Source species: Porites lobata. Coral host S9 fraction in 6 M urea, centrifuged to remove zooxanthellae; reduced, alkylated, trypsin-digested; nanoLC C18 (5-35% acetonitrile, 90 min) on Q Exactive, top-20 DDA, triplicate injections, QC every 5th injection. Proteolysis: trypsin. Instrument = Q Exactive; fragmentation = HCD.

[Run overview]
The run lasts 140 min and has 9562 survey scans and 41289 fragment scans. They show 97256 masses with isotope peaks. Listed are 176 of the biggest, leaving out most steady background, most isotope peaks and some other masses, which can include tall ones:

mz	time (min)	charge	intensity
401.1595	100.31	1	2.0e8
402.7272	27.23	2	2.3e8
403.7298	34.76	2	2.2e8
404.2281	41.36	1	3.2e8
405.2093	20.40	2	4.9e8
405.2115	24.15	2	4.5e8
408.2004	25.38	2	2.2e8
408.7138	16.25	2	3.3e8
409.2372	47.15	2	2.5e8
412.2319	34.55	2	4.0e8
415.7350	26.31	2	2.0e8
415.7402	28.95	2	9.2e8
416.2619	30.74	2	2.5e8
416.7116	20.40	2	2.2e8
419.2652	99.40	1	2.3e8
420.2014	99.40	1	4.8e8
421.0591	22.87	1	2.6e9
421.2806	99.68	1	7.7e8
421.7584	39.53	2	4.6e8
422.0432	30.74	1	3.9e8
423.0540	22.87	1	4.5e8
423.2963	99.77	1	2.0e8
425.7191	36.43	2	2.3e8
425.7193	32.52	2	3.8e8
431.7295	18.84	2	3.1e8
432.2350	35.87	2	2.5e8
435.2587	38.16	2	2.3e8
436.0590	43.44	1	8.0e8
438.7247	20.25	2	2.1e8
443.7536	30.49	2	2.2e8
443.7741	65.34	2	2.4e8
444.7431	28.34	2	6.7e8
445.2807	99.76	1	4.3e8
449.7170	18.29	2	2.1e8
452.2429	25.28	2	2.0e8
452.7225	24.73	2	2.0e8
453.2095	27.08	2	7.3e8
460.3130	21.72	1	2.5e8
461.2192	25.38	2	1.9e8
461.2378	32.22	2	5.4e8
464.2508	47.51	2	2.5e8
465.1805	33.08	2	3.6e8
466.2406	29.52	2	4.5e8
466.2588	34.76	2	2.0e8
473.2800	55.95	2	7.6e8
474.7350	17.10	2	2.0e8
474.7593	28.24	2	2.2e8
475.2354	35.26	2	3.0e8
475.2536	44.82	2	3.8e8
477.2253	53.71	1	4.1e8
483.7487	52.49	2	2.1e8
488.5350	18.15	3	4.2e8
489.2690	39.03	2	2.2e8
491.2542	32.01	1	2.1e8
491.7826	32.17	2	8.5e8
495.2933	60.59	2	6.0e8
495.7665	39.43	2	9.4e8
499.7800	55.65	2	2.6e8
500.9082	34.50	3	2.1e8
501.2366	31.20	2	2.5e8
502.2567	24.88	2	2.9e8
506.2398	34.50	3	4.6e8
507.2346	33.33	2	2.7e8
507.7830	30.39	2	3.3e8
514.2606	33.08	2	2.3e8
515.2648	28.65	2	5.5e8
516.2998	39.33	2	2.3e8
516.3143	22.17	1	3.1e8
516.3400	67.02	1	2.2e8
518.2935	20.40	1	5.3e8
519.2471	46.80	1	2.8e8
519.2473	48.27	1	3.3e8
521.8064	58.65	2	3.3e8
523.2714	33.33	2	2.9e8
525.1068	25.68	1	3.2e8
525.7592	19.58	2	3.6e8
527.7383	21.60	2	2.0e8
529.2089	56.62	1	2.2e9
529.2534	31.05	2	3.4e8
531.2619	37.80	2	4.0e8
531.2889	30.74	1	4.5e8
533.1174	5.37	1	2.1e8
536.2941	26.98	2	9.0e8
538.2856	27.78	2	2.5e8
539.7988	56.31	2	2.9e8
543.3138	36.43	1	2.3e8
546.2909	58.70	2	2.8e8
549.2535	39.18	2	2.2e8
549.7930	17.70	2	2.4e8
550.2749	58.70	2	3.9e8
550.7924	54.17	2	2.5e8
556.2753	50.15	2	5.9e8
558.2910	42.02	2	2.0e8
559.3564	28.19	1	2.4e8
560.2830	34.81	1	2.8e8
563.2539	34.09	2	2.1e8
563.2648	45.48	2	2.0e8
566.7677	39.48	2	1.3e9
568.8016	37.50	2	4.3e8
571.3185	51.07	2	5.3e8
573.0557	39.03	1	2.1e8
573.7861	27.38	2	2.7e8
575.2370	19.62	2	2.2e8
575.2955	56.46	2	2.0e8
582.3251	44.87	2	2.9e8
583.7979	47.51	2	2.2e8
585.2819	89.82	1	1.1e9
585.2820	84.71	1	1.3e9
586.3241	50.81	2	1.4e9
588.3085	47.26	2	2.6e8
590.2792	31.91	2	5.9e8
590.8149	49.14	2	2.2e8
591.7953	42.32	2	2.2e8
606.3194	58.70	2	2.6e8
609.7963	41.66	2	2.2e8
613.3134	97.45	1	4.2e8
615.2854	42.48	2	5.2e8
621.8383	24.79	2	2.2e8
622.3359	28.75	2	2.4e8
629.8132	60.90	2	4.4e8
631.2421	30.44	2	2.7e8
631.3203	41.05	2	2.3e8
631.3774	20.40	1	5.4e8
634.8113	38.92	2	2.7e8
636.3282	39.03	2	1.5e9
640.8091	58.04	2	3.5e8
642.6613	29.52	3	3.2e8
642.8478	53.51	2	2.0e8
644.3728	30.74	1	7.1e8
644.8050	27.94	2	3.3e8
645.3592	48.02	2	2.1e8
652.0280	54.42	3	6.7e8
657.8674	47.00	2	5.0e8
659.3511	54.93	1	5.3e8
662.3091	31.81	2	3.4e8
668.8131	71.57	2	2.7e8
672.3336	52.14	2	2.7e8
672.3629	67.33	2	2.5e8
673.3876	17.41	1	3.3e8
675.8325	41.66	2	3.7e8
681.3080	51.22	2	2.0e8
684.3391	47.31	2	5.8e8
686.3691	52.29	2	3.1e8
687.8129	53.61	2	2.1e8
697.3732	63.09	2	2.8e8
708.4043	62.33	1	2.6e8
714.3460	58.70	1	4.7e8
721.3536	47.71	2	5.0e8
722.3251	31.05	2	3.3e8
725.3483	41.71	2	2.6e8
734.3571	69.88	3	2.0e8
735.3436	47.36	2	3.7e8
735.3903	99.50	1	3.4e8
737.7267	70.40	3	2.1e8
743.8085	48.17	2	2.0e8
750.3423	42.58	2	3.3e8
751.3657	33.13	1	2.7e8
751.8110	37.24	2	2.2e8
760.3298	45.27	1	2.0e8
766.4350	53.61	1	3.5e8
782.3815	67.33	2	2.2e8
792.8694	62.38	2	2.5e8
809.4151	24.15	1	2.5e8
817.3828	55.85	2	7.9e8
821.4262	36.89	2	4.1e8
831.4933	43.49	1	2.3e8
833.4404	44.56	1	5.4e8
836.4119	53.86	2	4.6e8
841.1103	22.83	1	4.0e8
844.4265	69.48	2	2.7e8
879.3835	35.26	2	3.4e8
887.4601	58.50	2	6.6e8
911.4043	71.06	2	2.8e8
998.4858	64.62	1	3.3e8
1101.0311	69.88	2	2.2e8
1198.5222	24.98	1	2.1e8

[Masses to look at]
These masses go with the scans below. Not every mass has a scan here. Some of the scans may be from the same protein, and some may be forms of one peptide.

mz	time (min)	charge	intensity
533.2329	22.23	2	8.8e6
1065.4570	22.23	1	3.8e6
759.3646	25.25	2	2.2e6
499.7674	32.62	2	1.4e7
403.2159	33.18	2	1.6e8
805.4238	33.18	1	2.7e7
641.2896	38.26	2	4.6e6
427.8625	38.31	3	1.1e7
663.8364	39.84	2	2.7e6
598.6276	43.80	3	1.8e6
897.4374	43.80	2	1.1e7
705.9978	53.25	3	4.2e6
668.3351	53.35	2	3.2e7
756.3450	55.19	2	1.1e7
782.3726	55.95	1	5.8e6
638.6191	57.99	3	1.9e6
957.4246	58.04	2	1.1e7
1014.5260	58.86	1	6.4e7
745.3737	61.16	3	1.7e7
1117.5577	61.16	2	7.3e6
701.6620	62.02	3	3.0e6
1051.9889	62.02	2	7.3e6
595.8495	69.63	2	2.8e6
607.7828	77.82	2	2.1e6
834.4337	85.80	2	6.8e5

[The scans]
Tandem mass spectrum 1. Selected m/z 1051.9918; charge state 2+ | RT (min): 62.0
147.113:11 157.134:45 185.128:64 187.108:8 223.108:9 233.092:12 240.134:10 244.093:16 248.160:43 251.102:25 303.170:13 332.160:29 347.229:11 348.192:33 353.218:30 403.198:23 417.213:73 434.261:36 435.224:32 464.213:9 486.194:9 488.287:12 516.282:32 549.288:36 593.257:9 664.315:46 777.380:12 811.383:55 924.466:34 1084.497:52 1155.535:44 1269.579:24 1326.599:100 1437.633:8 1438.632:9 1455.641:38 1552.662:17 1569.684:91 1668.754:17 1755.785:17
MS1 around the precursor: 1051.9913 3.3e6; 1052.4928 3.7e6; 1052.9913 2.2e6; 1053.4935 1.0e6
Interpretation: AIYSVNEGNAC[+57.0215]LFDDSVTK
Probability: 0.99
What each peak is:
ion	m/z
y1	147.11
a2	157.13
b2	185.13
SV internal	187.11
YS-CO internal	223.11
YS-H2O internal	233.09
NE internal	244.09
y2	248.16
YS internal	251.10
y3	347.23
b3	348.19
b4-H2O	417.21
y4	434.26
b4	435.22
YSVN internal	464.21
b5-H2O	516.28
y5	549.29
y6	664.32
b7	777.38
y7	811.38
y8	924.47
y9	1084.50
y10	1155.54
y11	1269.58
y12	1326.60
y13-H2O	1437.63
y13-H2O iso1	1438.63
y13	1455.64
y14-NH3	1552.66
y14	1569.68
y15	1668.75
y16	1755.79

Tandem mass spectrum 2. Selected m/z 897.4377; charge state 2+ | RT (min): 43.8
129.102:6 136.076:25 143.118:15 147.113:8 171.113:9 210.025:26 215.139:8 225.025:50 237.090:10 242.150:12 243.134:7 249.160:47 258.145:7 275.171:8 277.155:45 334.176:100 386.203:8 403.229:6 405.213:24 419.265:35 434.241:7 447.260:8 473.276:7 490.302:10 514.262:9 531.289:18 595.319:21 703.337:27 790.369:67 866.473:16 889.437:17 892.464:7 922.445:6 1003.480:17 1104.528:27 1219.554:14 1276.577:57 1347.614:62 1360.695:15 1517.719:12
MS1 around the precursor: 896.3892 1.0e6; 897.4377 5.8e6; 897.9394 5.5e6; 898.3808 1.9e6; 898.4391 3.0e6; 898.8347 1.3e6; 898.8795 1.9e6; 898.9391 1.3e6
Interpretation: LYGIAGDTNVSGDQQQK
Probability: 0.99
What each peak is:
ion	m/z
y1-H2O	129.10
Y immonium	136.08
GI-CO internal	143.12
y1	147.11
GI internal	171.11
GIA internal	242.15
a2	249.16
y2-NH3	258.15
y2	275.17
b2	277.16
b3	334.18
y3-NH3	386.20
y3	403.23
YGIA internal	405.21
a4	419.27
b4	447.26
y4-NH3	514.26
y4	531.29
y6	703.34
y7	790.37
y8	889.44
y9	1003.48
y10	1104.53
y11	1219.55
y12	1276.58
y13	1347.61
y15	1517.72

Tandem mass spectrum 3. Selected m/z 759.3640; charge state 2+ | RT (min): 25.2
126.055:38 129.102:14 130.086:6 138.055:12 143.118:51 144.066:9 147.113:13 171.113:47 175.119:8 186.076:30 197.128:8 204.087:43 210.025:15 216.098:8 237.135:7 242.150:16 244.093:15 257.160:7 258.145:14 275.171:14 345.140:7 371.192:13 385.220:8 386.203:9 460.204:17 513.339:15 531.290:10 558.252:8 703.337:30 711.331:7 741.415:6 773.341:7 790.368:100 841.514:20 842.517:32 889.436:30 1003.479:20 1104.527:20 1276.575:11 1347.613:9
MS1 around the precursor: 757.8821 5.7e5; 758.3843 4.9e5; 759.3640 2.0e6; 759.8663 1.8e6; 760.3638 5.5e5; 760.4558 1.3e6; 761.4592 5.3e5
Relative to scan 2, the neutral mass is about 276.15 Da lighter. Recurring here: that scan's y4, y6, y7, y8, y9, y10, y12 and y13. Moved by the same mass: that scan's b4 to 171.11 (b2 here).
Interpretation: GIAGDTNVSGDQQQK
Probability: 0.99
What each peak is:
ion	m/z
y1-H2O	129.10
y1-NH3	130.09
a2	143.12
y1	147.11
b2	171.11
TN internal	216.10
b3	242.15
DQ internal	244.09
y2-H2O	257.16
y2-NH3	258.15
y2	275.17
AGDT internal	345.14
y3-H2O	385.22
y3-NH3	386.20
y4	531.29
y6	703.34
b8-NH3	711.33
y7-NH3	773.34
y7	790.37
y8	889.44
y9	1003.48
y10	1104.53
y12	1276.58
y13	1347.61

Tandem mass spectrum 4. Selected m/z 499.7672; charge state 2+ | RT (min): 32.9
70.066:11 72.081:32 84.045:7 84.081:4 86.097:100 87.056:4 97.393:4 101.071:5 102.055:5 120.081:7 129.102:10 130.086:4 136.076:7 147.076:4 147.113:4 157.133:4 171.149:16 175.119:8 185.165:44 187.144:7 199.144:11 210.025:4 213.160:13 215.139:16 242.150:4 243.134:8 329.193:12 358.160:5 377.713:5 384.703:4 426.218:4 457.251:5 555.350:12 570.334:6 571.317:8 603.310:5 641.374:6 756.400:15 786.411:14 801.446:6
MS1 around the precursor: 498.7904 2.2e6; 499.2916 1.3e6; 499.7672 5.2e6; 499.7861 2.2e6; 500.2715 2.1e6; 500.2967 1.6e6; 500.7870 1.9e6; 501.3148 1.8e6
Interpretation: IEDALQPGR
Probability: 0.99
What each peak is:
ion	m/z
P immonium	70.07
E-H2O immonium	84.05
L/I immonium	86.10
Q immonium	101.07
E immonium	102.06
y1	175.12
a2	215.14
LQ internal	242.15
b2	243.13
y3	329.19
b3	358.16
y4	457.25
y5	570.33
y6	641.37
y7	756.40

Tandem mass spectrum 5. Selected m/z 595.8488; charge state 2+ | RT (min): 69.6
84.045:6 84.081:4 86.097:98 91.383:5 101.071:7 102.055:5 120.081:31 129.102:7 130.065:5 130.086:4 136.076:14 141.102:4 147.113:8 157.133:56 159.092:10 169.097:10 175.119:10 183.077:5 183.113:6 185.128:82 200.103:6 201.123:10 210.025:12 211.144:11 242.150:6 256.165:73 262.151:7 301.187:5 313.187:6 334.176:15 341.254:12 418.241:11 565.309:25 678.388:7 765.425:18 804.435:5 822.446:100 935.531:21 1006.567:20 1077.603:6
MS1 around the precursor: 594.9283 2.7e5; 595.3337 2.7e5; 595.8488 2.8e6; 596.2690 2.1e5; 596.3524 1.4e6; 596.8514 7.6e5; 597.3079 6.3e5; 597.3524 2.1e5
Interpretation: LAAIGSIFGVSR
Probability: 0.99
What each peak is:
ion	m/z
L/I immonium	86.10
F immonium	120.08
a2	157.13
y1	175.12
SI-H2O internal	183.11
b2	185.13
SI internal	201.12
AIG internal	242.15
b3	256.17
y2	262.15
AAIG internal	313.19
y4	418.24
y5	565.31
y6	678.39
y7	765.43
y8-H2O	804.44
y8	822.45
y9	935.53
y10	1006.57
y11	1077.60

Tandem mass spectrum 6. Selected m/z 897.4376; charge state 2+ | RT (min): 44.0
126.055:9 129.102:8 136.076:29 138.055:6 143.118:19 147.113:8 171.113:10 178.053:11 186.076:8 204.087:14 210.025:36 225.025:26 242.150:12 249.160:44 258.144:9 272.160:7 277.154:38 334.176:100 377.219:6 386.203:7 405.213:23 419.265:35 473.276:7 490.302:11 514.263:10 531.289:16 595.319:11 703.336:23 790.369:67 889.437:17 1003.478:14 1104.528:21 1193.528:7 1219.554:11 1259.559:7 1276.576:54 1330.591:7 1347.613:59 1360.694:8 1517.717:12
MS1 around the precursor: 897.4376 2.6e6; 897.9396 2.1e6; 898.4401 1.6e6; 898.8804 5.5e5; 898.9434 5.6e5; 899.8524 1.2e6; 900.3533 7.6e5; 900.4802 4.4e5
Same precursor as scan 2 and at about the same time. Shared peaks include scan 2's y7, y8, y9, y10, y11, y12, y13 and y15.
Interpretation: LYGIAGDTNVSGDQQQK
Probability: 0.99
What each peak is:
ion	m/z
y1-H2O	129.10
Y immonium	136.08
GI-CO internal	143.12
y1	147.11
GI internal	171.11
GIA internal	242.15
a2	249.16
y2-NH3	258.14
b2	277.15
b3	334.18
y3-NH3	386.20
YGIA internal	405.21
y4-NH3	514.26
y4	531.29
y6	703.34
y7	790.37
y8	889.44
y9	1003.48
y10	1104.53
y11	1219.55
y12-NH3	1259.56
y12	1276.58
y13-NH3	1330.59
y13	1347.61
y15	1517.72

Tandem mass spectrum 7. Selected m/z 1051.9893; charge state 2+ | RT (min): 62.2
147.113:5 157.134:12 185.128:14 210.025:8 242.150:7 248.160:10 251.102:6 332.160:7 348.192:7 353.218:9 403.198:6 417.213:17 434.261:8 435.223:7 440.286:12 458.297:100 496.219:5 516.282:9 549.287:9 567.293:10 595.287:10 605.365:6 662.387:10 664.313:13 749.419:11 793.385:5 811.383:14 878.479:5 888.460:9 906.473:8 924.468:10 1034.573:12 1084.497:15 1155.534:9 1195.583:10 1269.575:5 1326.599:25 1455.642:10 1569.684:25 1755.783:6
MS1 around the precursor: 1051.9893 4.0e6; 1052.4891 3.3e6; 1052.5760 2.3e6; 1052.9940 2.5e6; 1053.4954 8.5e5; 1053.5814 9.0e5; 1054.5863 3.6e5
The same precursor as scan 1 and at about the same time. Recurring here: scan 1's y8, y9, y10, y11, y12, y13, y14 and y16.
Interpretation: AIYSVNEGNAC[+57.0215]LFDDSVTK
Probability: 0.99
What each peak is:
ion	m/z
y1	147.11
a2	157.13
b2	185.13
y2	248.16
YS internal	251.10
b3	348.19
b4-H2O	417.21
y4	434.26
b4	435.22
b5-H2O	516.28
y5	549.29
y6	664.31
y7	811.38
y8	924.47
y9	1084.50
y10	1155.53
y11	1269.58
y12	1326.60
y13	1455.64
y14	1569.68
y16	1755.78

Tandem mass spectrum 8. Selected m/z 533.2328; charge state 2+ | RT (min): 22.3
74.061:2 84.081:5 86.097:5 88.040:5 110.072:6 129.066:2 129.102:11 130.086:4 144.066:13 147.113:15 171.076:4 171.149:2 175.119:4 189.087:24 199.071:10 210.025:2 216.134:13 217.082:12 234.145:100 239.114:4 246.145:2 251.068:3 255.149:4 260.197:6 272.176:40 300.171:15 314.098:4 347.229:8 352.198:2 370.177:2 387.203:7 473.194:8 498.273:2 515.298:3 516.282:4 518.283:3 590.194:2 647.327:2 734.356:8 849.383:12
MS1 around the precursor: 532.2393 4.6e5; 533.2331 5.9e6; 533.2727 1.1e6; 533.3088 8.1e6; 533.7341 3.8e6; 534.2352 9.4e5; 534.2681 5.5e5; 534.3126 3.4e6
Interpretation: DTDSEEEIK
Probability: 0.99
What each peak is:
ion	m/z
T immonium	74.06
K-NH3 immonium	84.08
L/I immonium	86.10
a1	88.04
y1-H2O	129.10
y1-NH3	130.09
y1	147.11
a2	189.09
b2-H2O	199.07
b2	217.08
y2	260.20
b3-H2O	314.10
y4	518.28
y5	647.33
y6	734.36
y7	849.38

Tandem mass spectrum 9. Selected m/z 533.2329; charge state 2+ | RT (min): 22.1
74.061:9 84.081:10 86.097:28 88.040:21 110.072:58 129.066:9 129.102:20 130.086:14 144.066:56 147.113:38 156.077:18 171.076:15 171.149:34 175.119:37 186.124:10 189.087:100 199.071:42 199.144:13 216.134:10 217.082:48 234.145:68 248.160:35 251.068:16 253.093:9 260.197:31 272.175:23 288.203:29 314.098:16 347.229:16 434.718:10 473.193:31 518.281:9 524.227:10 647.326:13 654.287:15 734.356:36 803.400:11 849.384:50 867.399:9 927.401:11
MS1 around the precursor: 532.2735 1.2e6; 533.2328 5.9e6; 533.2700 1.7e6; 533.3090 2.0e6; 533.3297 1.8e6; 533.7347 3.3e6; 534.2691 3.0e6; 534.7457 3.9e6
The same precursor as scan 8 and at about the same time. Recurring here: scan 8's b2, y1, y2, y4, y5, y6 and y7.
Interpretation: DTDSEEEIK
Probability: 0.99
What each peak is:
ion	m/z
T immonium	74.06
K-NH3 immonium	84.08
L/I immonium	86.10
a1	88.04
y1-H2O	129.10
y1-NH3	130.09
y1	147.11
a2	189.09
b2-H2O	199.07
b2	217.08
y2	260.20
b3-H2O	314.10
y4	518.28
precursor-H2O 2+	524.23
y5	647.33
y6	734.36
y7	849.38

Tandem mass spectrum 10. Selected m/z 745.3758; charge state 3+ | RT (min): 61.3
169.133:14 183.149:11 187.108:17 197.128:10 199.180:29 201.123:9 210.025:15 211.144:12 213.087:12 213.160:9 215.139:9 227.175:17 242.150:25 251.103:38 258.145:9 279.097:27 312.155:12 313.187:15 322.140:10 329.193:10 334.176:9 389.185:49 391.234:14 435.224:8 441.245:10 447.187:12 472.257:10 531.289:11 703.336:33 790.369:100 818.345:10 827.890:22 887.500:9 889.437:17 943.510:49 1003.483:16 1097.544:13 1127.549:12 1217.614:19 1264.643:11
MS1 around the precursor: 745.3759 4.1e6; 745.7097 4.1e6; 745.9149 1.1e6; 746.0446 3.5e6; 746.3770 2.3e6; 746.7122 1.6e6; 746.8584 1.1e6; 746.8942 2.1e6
Compared with scan 2, this peptide measures about 440.24 Da heavier. Shared peaks include scan 2's y4, y6, y7, y8 and y9. Moved by the same mass: that scan's b4 to 887.50 (b9 here).
Interpretation: AGIAQLYGIAGDTNVSGDQQQK
Probability: 0.90
What each peak is:
ion	m/z
b3	242.15
y2-NH3	258.15
b4	313.19
LYG internal	334.18
b5	441.25
y4	531.29
y6	703.34
y7	790.37
b9	887.50
y8	889.44
y9	1003.48

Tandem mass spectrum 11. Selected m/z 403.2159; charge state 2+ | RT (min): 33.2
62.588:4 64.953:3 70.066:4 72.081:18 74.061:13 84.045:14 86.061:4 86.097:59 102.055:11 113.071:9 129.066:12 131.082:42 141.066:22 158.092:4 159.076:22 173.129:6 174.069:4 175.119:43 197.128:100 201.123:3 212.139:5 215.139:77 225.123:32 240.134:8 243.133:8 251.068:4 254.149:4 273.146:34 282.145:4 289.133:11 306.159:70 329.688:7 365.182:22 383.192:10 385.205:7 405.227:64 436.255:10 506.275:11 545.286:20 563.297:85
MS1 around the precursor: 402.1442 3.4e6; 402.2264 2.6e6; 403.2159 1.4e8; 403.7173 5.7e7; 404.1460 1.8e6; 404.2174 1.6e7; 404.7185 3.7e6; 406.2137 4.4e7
Interpretation: ELGTVMR
Probability: 0.90
What each peak is:
ion	m/z
V immonium	72.08
T immonium	74.06
E-H2O immonium	84.05
L/I immonium	86.10
a1	102.06
GT-CO internal	131.08
GT-H2O internal	141.07
y1-NH3	158.09
GT internal	159.08
TV-CO internal	173.13
y1	175.12
TV internal	201.12
a2	215.14
b2-H2O	225.12
b2	243.13
y5-H2O 2+	273.15
b3-H2O	282.15
y2-NH3	289.13
y2	306.16
y6-H2O 2+	329.69
b4-H2O	383.19
y3	405.23
y4	506.28
y5-H2O	545.29
y5	563.30

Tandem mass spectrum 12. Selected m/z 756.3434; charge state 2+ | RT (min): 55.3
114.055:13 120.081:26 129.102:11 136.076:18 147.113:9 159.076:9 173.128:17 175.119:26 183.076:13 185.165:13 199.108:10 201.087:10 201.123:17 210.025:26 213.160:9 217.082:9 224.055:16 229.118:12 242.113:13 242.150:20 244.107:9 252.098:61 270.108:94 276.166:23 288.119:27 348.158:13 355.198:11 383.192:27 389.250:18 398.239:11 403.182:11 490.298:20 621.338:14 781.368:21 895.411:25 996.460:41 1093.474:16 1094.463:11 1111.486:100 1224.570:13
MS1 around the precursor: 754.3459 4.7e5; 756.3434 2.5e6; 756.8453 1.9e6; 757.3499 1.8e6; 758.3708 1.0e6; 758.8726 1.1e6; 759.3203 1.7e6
Interpretation: [+42.0106]-ASSIDTNC[+57.0215]MTLTR
Probability: 0.99
What each peak is:
ion	m/z
b1	114.06
SI-CO internal	173.13
y1	175.12
b2-H2O	183.08
b2	201.09
SI internal	201.12
DT internal	217.08
ID internal	229.12
b3-H2O	270.11
y2	276.17
b3	288.12
b4-H2O	383.19
y3	389.25
SSID internal	403.18
y4	490.30
y5	621.34
y6	781.37
y7	895.41
y8	996.46
y9-H2O	1093.47
y9-NH3	1094.46
y9	1111.49
y10	1224.57

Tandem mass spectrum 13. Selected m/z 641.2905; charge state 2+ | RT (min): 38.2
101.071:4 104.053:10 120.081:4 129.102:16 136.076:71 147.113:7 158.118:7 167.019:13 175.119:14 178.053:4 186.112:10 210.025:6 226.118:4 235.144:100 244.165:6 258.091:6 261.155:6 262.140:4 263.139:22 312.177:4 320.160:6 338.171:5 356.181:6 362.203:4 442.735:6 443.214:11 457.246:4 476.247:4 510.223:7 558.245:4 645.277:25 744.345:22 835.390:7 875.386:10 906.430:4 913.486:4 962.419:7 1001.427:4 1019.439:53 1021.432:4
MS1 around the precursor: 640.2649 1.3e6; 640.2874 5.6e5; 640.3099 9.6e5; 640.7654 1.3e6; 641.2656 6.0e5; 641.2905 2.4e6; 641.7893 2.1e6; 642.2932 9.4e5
Interpretation: YVGSMVSDMHR
Probability: 0.99
What each peak is:
ion	m/z
M immonium	104.05
Y immonium	136.08
y1	175.12
a2	235.14
b2	263.14
y2	312.18
b3	320.16
y3	443.21
y9 2+	510.22
y4	558.25
y5	645.28
y6	744.35
y7	875.39
y8	962.42
y9-H2O	1001.43
y9	1019.44

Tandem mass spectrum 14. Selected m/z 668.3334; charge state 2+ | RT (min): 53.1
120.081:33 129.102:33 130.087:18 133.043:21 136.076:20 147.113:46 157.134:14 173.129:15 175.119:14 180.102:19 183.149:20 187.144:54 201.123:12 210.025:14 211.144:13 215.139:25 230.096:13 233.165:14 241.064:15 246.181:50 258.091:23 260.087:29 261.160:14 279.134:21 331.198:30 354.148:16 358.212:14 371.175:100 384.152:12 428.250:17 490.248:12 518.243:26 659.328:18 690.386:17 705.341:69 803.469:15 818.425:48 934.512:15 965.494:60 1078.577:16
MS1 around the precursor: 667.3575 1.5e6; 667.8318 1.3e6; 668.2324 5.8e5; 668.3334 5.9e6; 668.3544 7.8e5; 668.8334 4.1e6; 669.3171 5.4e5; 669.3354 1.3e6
Interpretation: C[+57.0215]PIFIGSAEDVK
Probability: 0.99
What each peak is:
ion	m/z
F immonium	120.08
y1-H2O	129.10
y1-NH3	130.09
a1	133.04
y1	147.11
PI-CO internal	183.15
PI internal	211.14
a2	230.10
IF-CO internal	233.17
y2	246.18
b2	258.09
IF internal	261.16
PIF internal	358.21
b3	371.18
y4	490.25
b4	518.24
precursor-H2O 2+	659.33
y7	705.34
y8	818.43
y9	965.49
y10	1078.58

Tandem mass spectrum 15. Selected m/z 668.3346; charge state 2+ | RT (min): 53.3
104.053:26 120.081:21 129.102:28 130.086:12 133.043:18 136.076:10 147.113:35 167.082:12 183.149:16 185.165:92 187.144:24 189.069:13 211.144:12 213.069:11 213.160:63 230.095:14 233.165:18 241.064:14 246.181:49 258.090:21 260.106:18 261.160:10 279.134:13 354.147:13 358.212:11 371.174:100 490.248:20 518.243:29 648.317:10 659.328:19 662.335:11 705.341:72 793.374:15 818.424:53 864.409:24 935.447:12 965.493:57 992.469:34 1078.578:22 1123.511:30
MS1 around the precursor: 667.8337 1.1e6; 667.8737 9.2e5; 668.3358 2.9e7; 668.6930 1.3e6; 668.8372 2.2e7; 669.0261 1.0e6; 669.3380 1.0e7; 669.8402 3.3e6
The same precursor as scan 14 and at about the same time. Recurring here: scan 14's b4, y1, y2, y4, y7, y8, y9 and y10.
Interpretation: C[+57.0215]PIFIGSAEDVK
Probability: 0.99
What each peak is:
ion	m/z
F immonium	120.08
y1-H2O	129.10
y1-NH3	130.09
a1	133.04
y1	147.11
PI-CO internal	183.15
PI internal	211.14
a2	230.10
IF-CO internal	233.17
y2	246.18
b2	258.09
IF internal	261.16
PIF internal	358.21
b3	371.17
y4	490.25
b4	518.24
y6	648.32
precursor-H2O 2+	659.33
y7	705.34
y8	818.42
y9	965.49
y10	1078.58

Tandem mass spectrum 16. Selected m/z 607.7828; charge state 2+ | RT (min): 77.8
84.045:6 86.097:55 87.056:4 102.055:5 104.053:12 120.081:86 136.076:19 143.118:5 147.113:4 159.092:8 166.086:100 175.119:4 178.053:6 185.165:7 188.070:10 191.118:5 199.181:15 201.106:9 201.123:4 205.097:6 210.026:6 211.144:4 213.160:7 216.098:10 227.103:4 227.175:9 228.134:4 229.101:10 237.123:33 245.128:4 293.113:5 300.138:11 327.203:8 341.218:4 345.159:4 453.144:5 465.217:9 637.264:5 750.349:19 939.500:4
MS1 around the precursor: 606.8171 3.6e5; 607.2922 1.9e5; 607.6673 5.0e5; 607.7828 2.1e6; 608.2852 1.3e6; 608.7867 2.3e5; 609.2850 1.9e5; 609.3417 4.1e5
Interpretation: LLYEC[+57.0215]APMAF
Probability: 0.60
Runners-up: anything else (confidence 0.40)
What each peak is:
ion	m/z
E-H2O immonium	84.05
L/I immonium	86.10
E immonium	102.06
M immonium	104.05
F immonium	120.08
Y immonium	136.08
y1	166.09
a2	199.18
PM-CO internal	201.11
b2	227.18
PM internal	229.10
y2	237.12
YE internal	293.11
APM internal	300.14
YEC[+57.0215] internal	453.14
y4	465.22
b6	750.35

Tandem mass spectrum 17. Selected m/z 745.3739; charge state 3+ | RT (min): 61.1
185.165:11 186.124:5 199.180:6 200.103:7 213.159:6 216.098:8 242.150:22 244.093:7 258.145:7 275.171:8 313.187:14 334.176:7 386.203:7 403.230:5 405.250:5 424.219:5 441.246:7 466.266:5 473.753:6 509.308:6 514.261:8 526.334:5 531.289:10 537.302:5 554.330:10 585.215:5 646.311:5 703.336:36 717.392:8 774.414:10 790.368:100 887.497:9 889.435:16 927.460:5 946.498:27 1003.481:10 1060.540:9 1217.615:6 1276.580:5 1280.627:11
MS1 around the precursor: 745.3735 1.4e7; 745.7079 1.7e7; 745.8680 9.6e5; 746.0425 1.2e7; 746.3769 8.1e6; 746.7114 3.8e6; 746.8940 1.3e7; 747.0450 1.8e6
Same precursor as scan 10 and at about the same time. Recurring here: scan 10's b4, b5, b9, y4, y6, y7, y8 and y9.
Interpretation: AGIAQLYGIAGDTNVSGDQQQK
Probability: 0.99
What each peak is:
ion	m/z
AQ internal	200.10
TN internal	216.10
b3	242.15
DQ internal	244.09
y2-NH3	258.15
y2	275.17
b4	313.19
LYG internal	334.18
y3-NH3	386.20
y3	403.23
b5-NH3	424.22
b5	441.25
y4-NH3	514.26
a6	526.33
y4	531.29
b6-NH3	537.30
b6	554.33
y5	646.31
y6	703.34
b7	717.39
b8	774.41
y7	790.37
b9	887.50
y8	889.44
y9	1003.48
y12	1276.58

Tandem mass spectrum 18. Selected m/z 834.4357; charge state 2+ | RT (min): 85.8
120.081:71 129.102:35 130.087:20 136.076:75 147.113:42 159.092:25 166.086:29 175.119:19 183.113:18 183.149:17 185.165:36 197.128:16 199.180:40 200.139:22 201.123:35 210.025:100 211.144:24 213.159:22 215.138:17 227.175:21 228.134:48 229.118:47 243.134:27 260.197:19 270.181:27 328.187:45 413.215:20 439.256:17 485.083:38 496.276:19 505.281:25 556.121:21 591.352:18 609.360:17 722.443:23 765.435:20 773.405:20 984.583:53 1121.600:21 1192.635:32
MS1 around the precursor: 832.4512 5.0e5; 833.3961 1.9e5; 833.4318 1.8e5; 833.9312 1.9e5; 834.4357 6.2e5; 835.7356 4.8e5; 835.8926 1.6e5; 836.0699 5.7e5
Interpretation: LDVM[+15.9949]ANELFINMLK as its M+1 isotope
Probability: 0.99
What each peak is:
ion	m/z
F immonium	120.08
y1-H2O	129.10
y1-NH3	130.09
y1	147.11
a2	201.12
b2	229.12
y2	260.20
b3	328.19
y4	505.28
y6	765.44
y9	1121.60
y10	1192.64

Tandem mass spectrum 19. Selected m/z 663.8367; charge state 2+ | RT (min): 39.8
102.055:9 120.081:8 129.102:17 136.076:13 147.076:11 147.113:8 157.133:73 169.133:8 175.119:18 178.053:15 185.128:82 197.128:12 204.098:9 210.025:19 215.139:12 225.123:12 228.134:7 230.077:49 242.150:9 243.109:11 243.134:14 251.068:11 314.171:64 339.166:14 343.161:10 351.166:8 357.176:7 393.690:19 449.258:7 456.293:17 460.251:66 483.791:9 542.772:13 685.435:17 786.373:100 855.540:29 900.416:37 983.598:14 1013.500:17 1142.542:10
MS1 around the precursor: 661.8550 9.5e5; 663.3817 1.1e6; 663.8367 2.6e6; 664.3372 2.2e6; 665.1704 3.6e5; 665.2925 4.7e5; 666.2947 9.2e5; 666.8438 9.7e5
Interpretation: AIELNPNDPTSR
Probability: 0.99
What each peak is:
ion	m/z
E immonium	102.06
a2	157.13
y1	175.12
b2	185.13
IE-CO internal	215.14
IE-H2O internal	225.12
LN internal	228.13
ND internal	230.08
IE internal	243.13
b3	314.17
ELN-H2O internal	339.17
ELN internal	357.18
y7 2+	393.69
y4	460.25
y7	786.37
y8	900.42
y9	1013.50
y10	1142.54

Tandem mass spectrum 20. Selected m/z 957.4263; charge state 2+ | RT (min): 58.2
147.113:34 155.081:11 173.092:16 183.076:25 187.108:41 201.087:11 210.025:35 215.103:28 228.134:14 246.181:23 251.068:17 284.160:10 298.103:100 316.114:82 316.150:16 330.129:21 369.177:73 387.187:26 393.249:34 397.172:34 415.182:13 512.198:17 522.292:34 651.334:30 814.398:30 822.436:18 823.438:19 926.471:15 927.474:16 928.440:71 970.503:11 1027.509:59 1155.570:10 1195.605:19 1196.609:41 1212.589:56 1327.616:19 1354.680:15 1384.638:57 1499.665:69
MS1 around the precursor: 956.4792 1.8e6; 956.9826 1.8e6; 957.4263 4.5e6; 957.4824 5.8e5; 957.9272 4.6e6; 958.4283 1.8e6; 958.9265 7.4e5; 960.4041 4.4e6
Interpretation: EADVDGDGQVNYEEFVK
Probability: 0.99
What each peak is:
ion	m/z
y1	147.11
a2	173.09
b2-H2O	183.08
DV-CO internal	187.11
b2	201.09
DV internal	215.10
QV internal	228.13
y2	246.18
b3-H2O	298.10
b3	316.11
DVD internal	330.13
a4	387.19
y3	393.25
b4-H2O	397.17
b4	415.18
b5-H2O	512.20
y4	522.29
y5	651.33
y6	814.40
y7	928.44
y8	1027.51
y9	1155.57
y10	1212.59
y11	1327.62
y12	1384.64
y13	1499.67

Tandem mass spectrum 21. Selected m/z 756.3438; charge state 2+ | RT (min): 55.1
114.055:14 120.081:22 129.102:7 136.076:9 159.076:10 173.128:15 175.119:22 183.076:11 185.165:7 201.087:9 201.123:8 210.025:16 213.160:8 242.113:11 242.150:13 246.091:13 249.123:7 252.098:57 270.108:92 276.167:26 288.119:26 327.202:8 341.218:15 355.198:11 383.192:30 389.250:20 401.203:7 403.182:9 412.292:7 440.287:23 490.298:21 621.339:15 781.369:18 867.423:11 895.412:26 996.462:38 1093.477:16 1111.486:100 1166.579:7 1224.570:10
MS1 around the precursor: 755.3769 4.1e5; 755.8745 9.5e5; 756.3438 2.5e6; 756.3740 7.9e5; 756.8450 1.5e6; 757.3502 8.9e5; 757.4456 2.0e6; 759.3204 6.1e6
The same precursor as scan 12 and at about the same time. The peaks in common include scan 12's y3, y4, y5, y6, y7, y8, y9 and y10.
Interpretation: [+42.0106]-ASSIDTNC[+57.0215]MTLTR
Probability: 0.99
What each peak is:
ion	m/z
b1	114.06
SI-CO internal	173.13
y1	175.12
b2-H2O	183.08
b2	201.09
SI internal	201.12
b3-H2O	270.11
y2	276.17
b3	288.12
b4-H2O	383.19
y3	389.25
b4	401.20
SSID internal	403.18
y4	490.30
y5	621.34
y6	781.37
y7	895.41
y8	996.46
y9-H2O	1093.48
y9	1111.49
y10	1224.57

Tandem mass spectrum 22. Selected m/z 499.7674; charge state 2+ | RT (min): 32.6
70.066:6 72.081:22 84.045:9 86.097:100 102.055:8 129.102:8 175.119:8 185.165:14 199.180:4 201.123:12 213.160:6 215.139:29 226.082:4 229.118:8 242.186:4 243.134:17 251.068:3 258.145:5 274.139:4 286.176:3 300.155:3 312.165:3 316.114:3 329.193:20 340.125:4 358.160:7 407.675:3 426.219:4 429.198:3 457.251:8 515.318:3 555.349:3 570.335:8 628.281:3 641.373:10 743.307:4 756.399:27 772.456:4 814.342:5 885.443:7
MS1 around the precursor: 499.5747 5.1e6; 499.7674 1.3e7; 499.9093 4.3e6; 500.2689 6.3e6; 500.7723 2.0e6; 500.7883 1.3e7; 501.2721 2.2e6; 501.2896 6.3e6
Same precursor as scan 4 and at about the same time. The peaks in common include scan 4's b2, b3, y1, y3, y4, y5, y6 and y7.
Interpretation: IEDALQPGR
Probability: 0.99
What each peak is:
ion	m/z
P immonium	70.07
E-H2O immonium	84.05
L/I immonium	86.10
E immonium	102.06
y1	175.12
a2	215.14
b2	243.13
DAL internal	300.16
y3-NH3	312.17
EDA internal	316.11
y3	329.19
b3	358.16
b4	429.20
y4	457.25
y5	570.34
y6	641.37
y7	756.40
y8	885.44

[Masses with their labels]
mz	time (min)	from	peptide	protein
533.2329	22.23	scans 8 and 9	DTDSEEEIK	EF-hand domain-containing protein (A0ABN8R5D9)
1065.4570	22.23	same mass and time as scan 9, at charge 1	DTDSEEEIK	EF-hand domain-containing protein (A0ABN8R5D9)
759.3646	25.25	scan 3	GIAGDTNVSGDQQQK	fructose-bisphosphatase (A0ABN8N9A2)
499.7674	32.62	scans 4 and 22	IEDALQPGR	fructose-bisphosphatase (A0ABN8N9A2)
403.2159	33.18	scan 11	ELGTVMR	EF-hand domain-containing protein (A0ABN8R5D9)
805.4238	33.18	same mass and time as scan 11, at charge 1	ELGTVMR	EF-hand domain-containing protein (A0ABN8R5D9)
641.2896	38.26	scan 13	YVGSMVSDMHR	fructose-bisphosphatase (A0ABN8N9A2)
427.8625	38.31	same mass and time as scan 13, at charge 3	YVGSMVSDMHR	fructose-bisphosphatase (A0ABN8N9A2)
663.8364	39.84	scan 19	AIELNPNDPTSR	Regulator of microtubule dynamics protein 1 (A0ABN8N8P7)
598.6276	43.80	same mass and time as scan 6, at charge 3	LYGIAGDTNVSGDQQQK	fructose-bisphosphatase (A0ABN8N9A2)
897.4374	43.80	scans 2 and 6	LYGIAGDTNVSGDQQQK	fructose-bisphosphatase (A0ABN8N9A2)
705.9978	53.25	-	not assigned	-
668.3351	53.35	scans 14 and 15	C[+57.0215]PIFIGSAEDVK	fructose-bisphosphatase (A0ABN8N9A2)
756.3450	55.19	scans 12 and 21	[+42.0106]-ASSIDTNC[+57.0215]MTLTR	fructose-bisphosphatase (A0ABN8N9A2)
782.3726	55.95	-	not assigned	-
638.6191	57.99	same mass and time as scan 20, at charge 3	EADVDGDGQVNYEEFVK	EF-hand domain-containing protein (A0ABN8R5D9)
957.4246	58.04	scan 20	EADVDGDGQVNYEEFVK	EF-hand domain-containing protein (A0ABN8R5D9)
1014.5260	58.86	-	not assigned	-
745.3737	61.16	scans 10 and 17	AGIAQLYGIAGDTNVSGDQQQK	fructose-bisphosphatase (A0ABN8N9A2)
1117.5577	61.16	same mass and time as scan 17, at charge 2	AGIAQLYGIAGDTNVSGDQQQK	fructose-bisphosphatase (A0ABN8N9A2)
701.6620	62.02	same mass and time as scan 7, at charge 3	AIYSVNEGNAC[+57.0215]LFDDSVTK	fructose-bisphosphatase (A0ABN8N9A2)
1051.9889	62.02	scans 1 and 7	AIYSVNEGNAC[+57.0215]LFDDSVTK	fructose-bisphosphatase (A0ABN8N9A2)
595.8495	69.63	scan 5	LAAIGSIFGVSR	fructose-bisphosphatase (A0ABN8N9A2)
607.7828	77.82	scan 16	LLYEC[+57.0215]APMAF (uncertain)	fructose-bisphosphatase (A0ABN8N9A2), if the peptide is right
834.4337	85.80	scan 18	LDVM[+15.9949]ANELFINMLK as its M+1 isotope	fructose-bisphosphatase (A0ABN8N9A2)

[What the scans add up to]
- Scans 1, 2, 3, 4, 5, 6, 7, 10, 12, 13, 14, 15, 17, 18, 21 and 22: 10 peptides of fructose-bisphosphatase (PLOB_00000866, A0ABN8N9A2). These scans cover residues 2-14, 51-86, 129-140, 149-157, 208-226, 245-255 and 315-326 of its 335 residues. Scan 16 may belong here too.
- Scans 8, 9, 11 and 20: 3 peptides of EF-hand domain-containing protein (PLOB_00014177, A0ABN8R5D9). These scans cover residues 42-48, 89-97 and 138-154 of its 159 residues.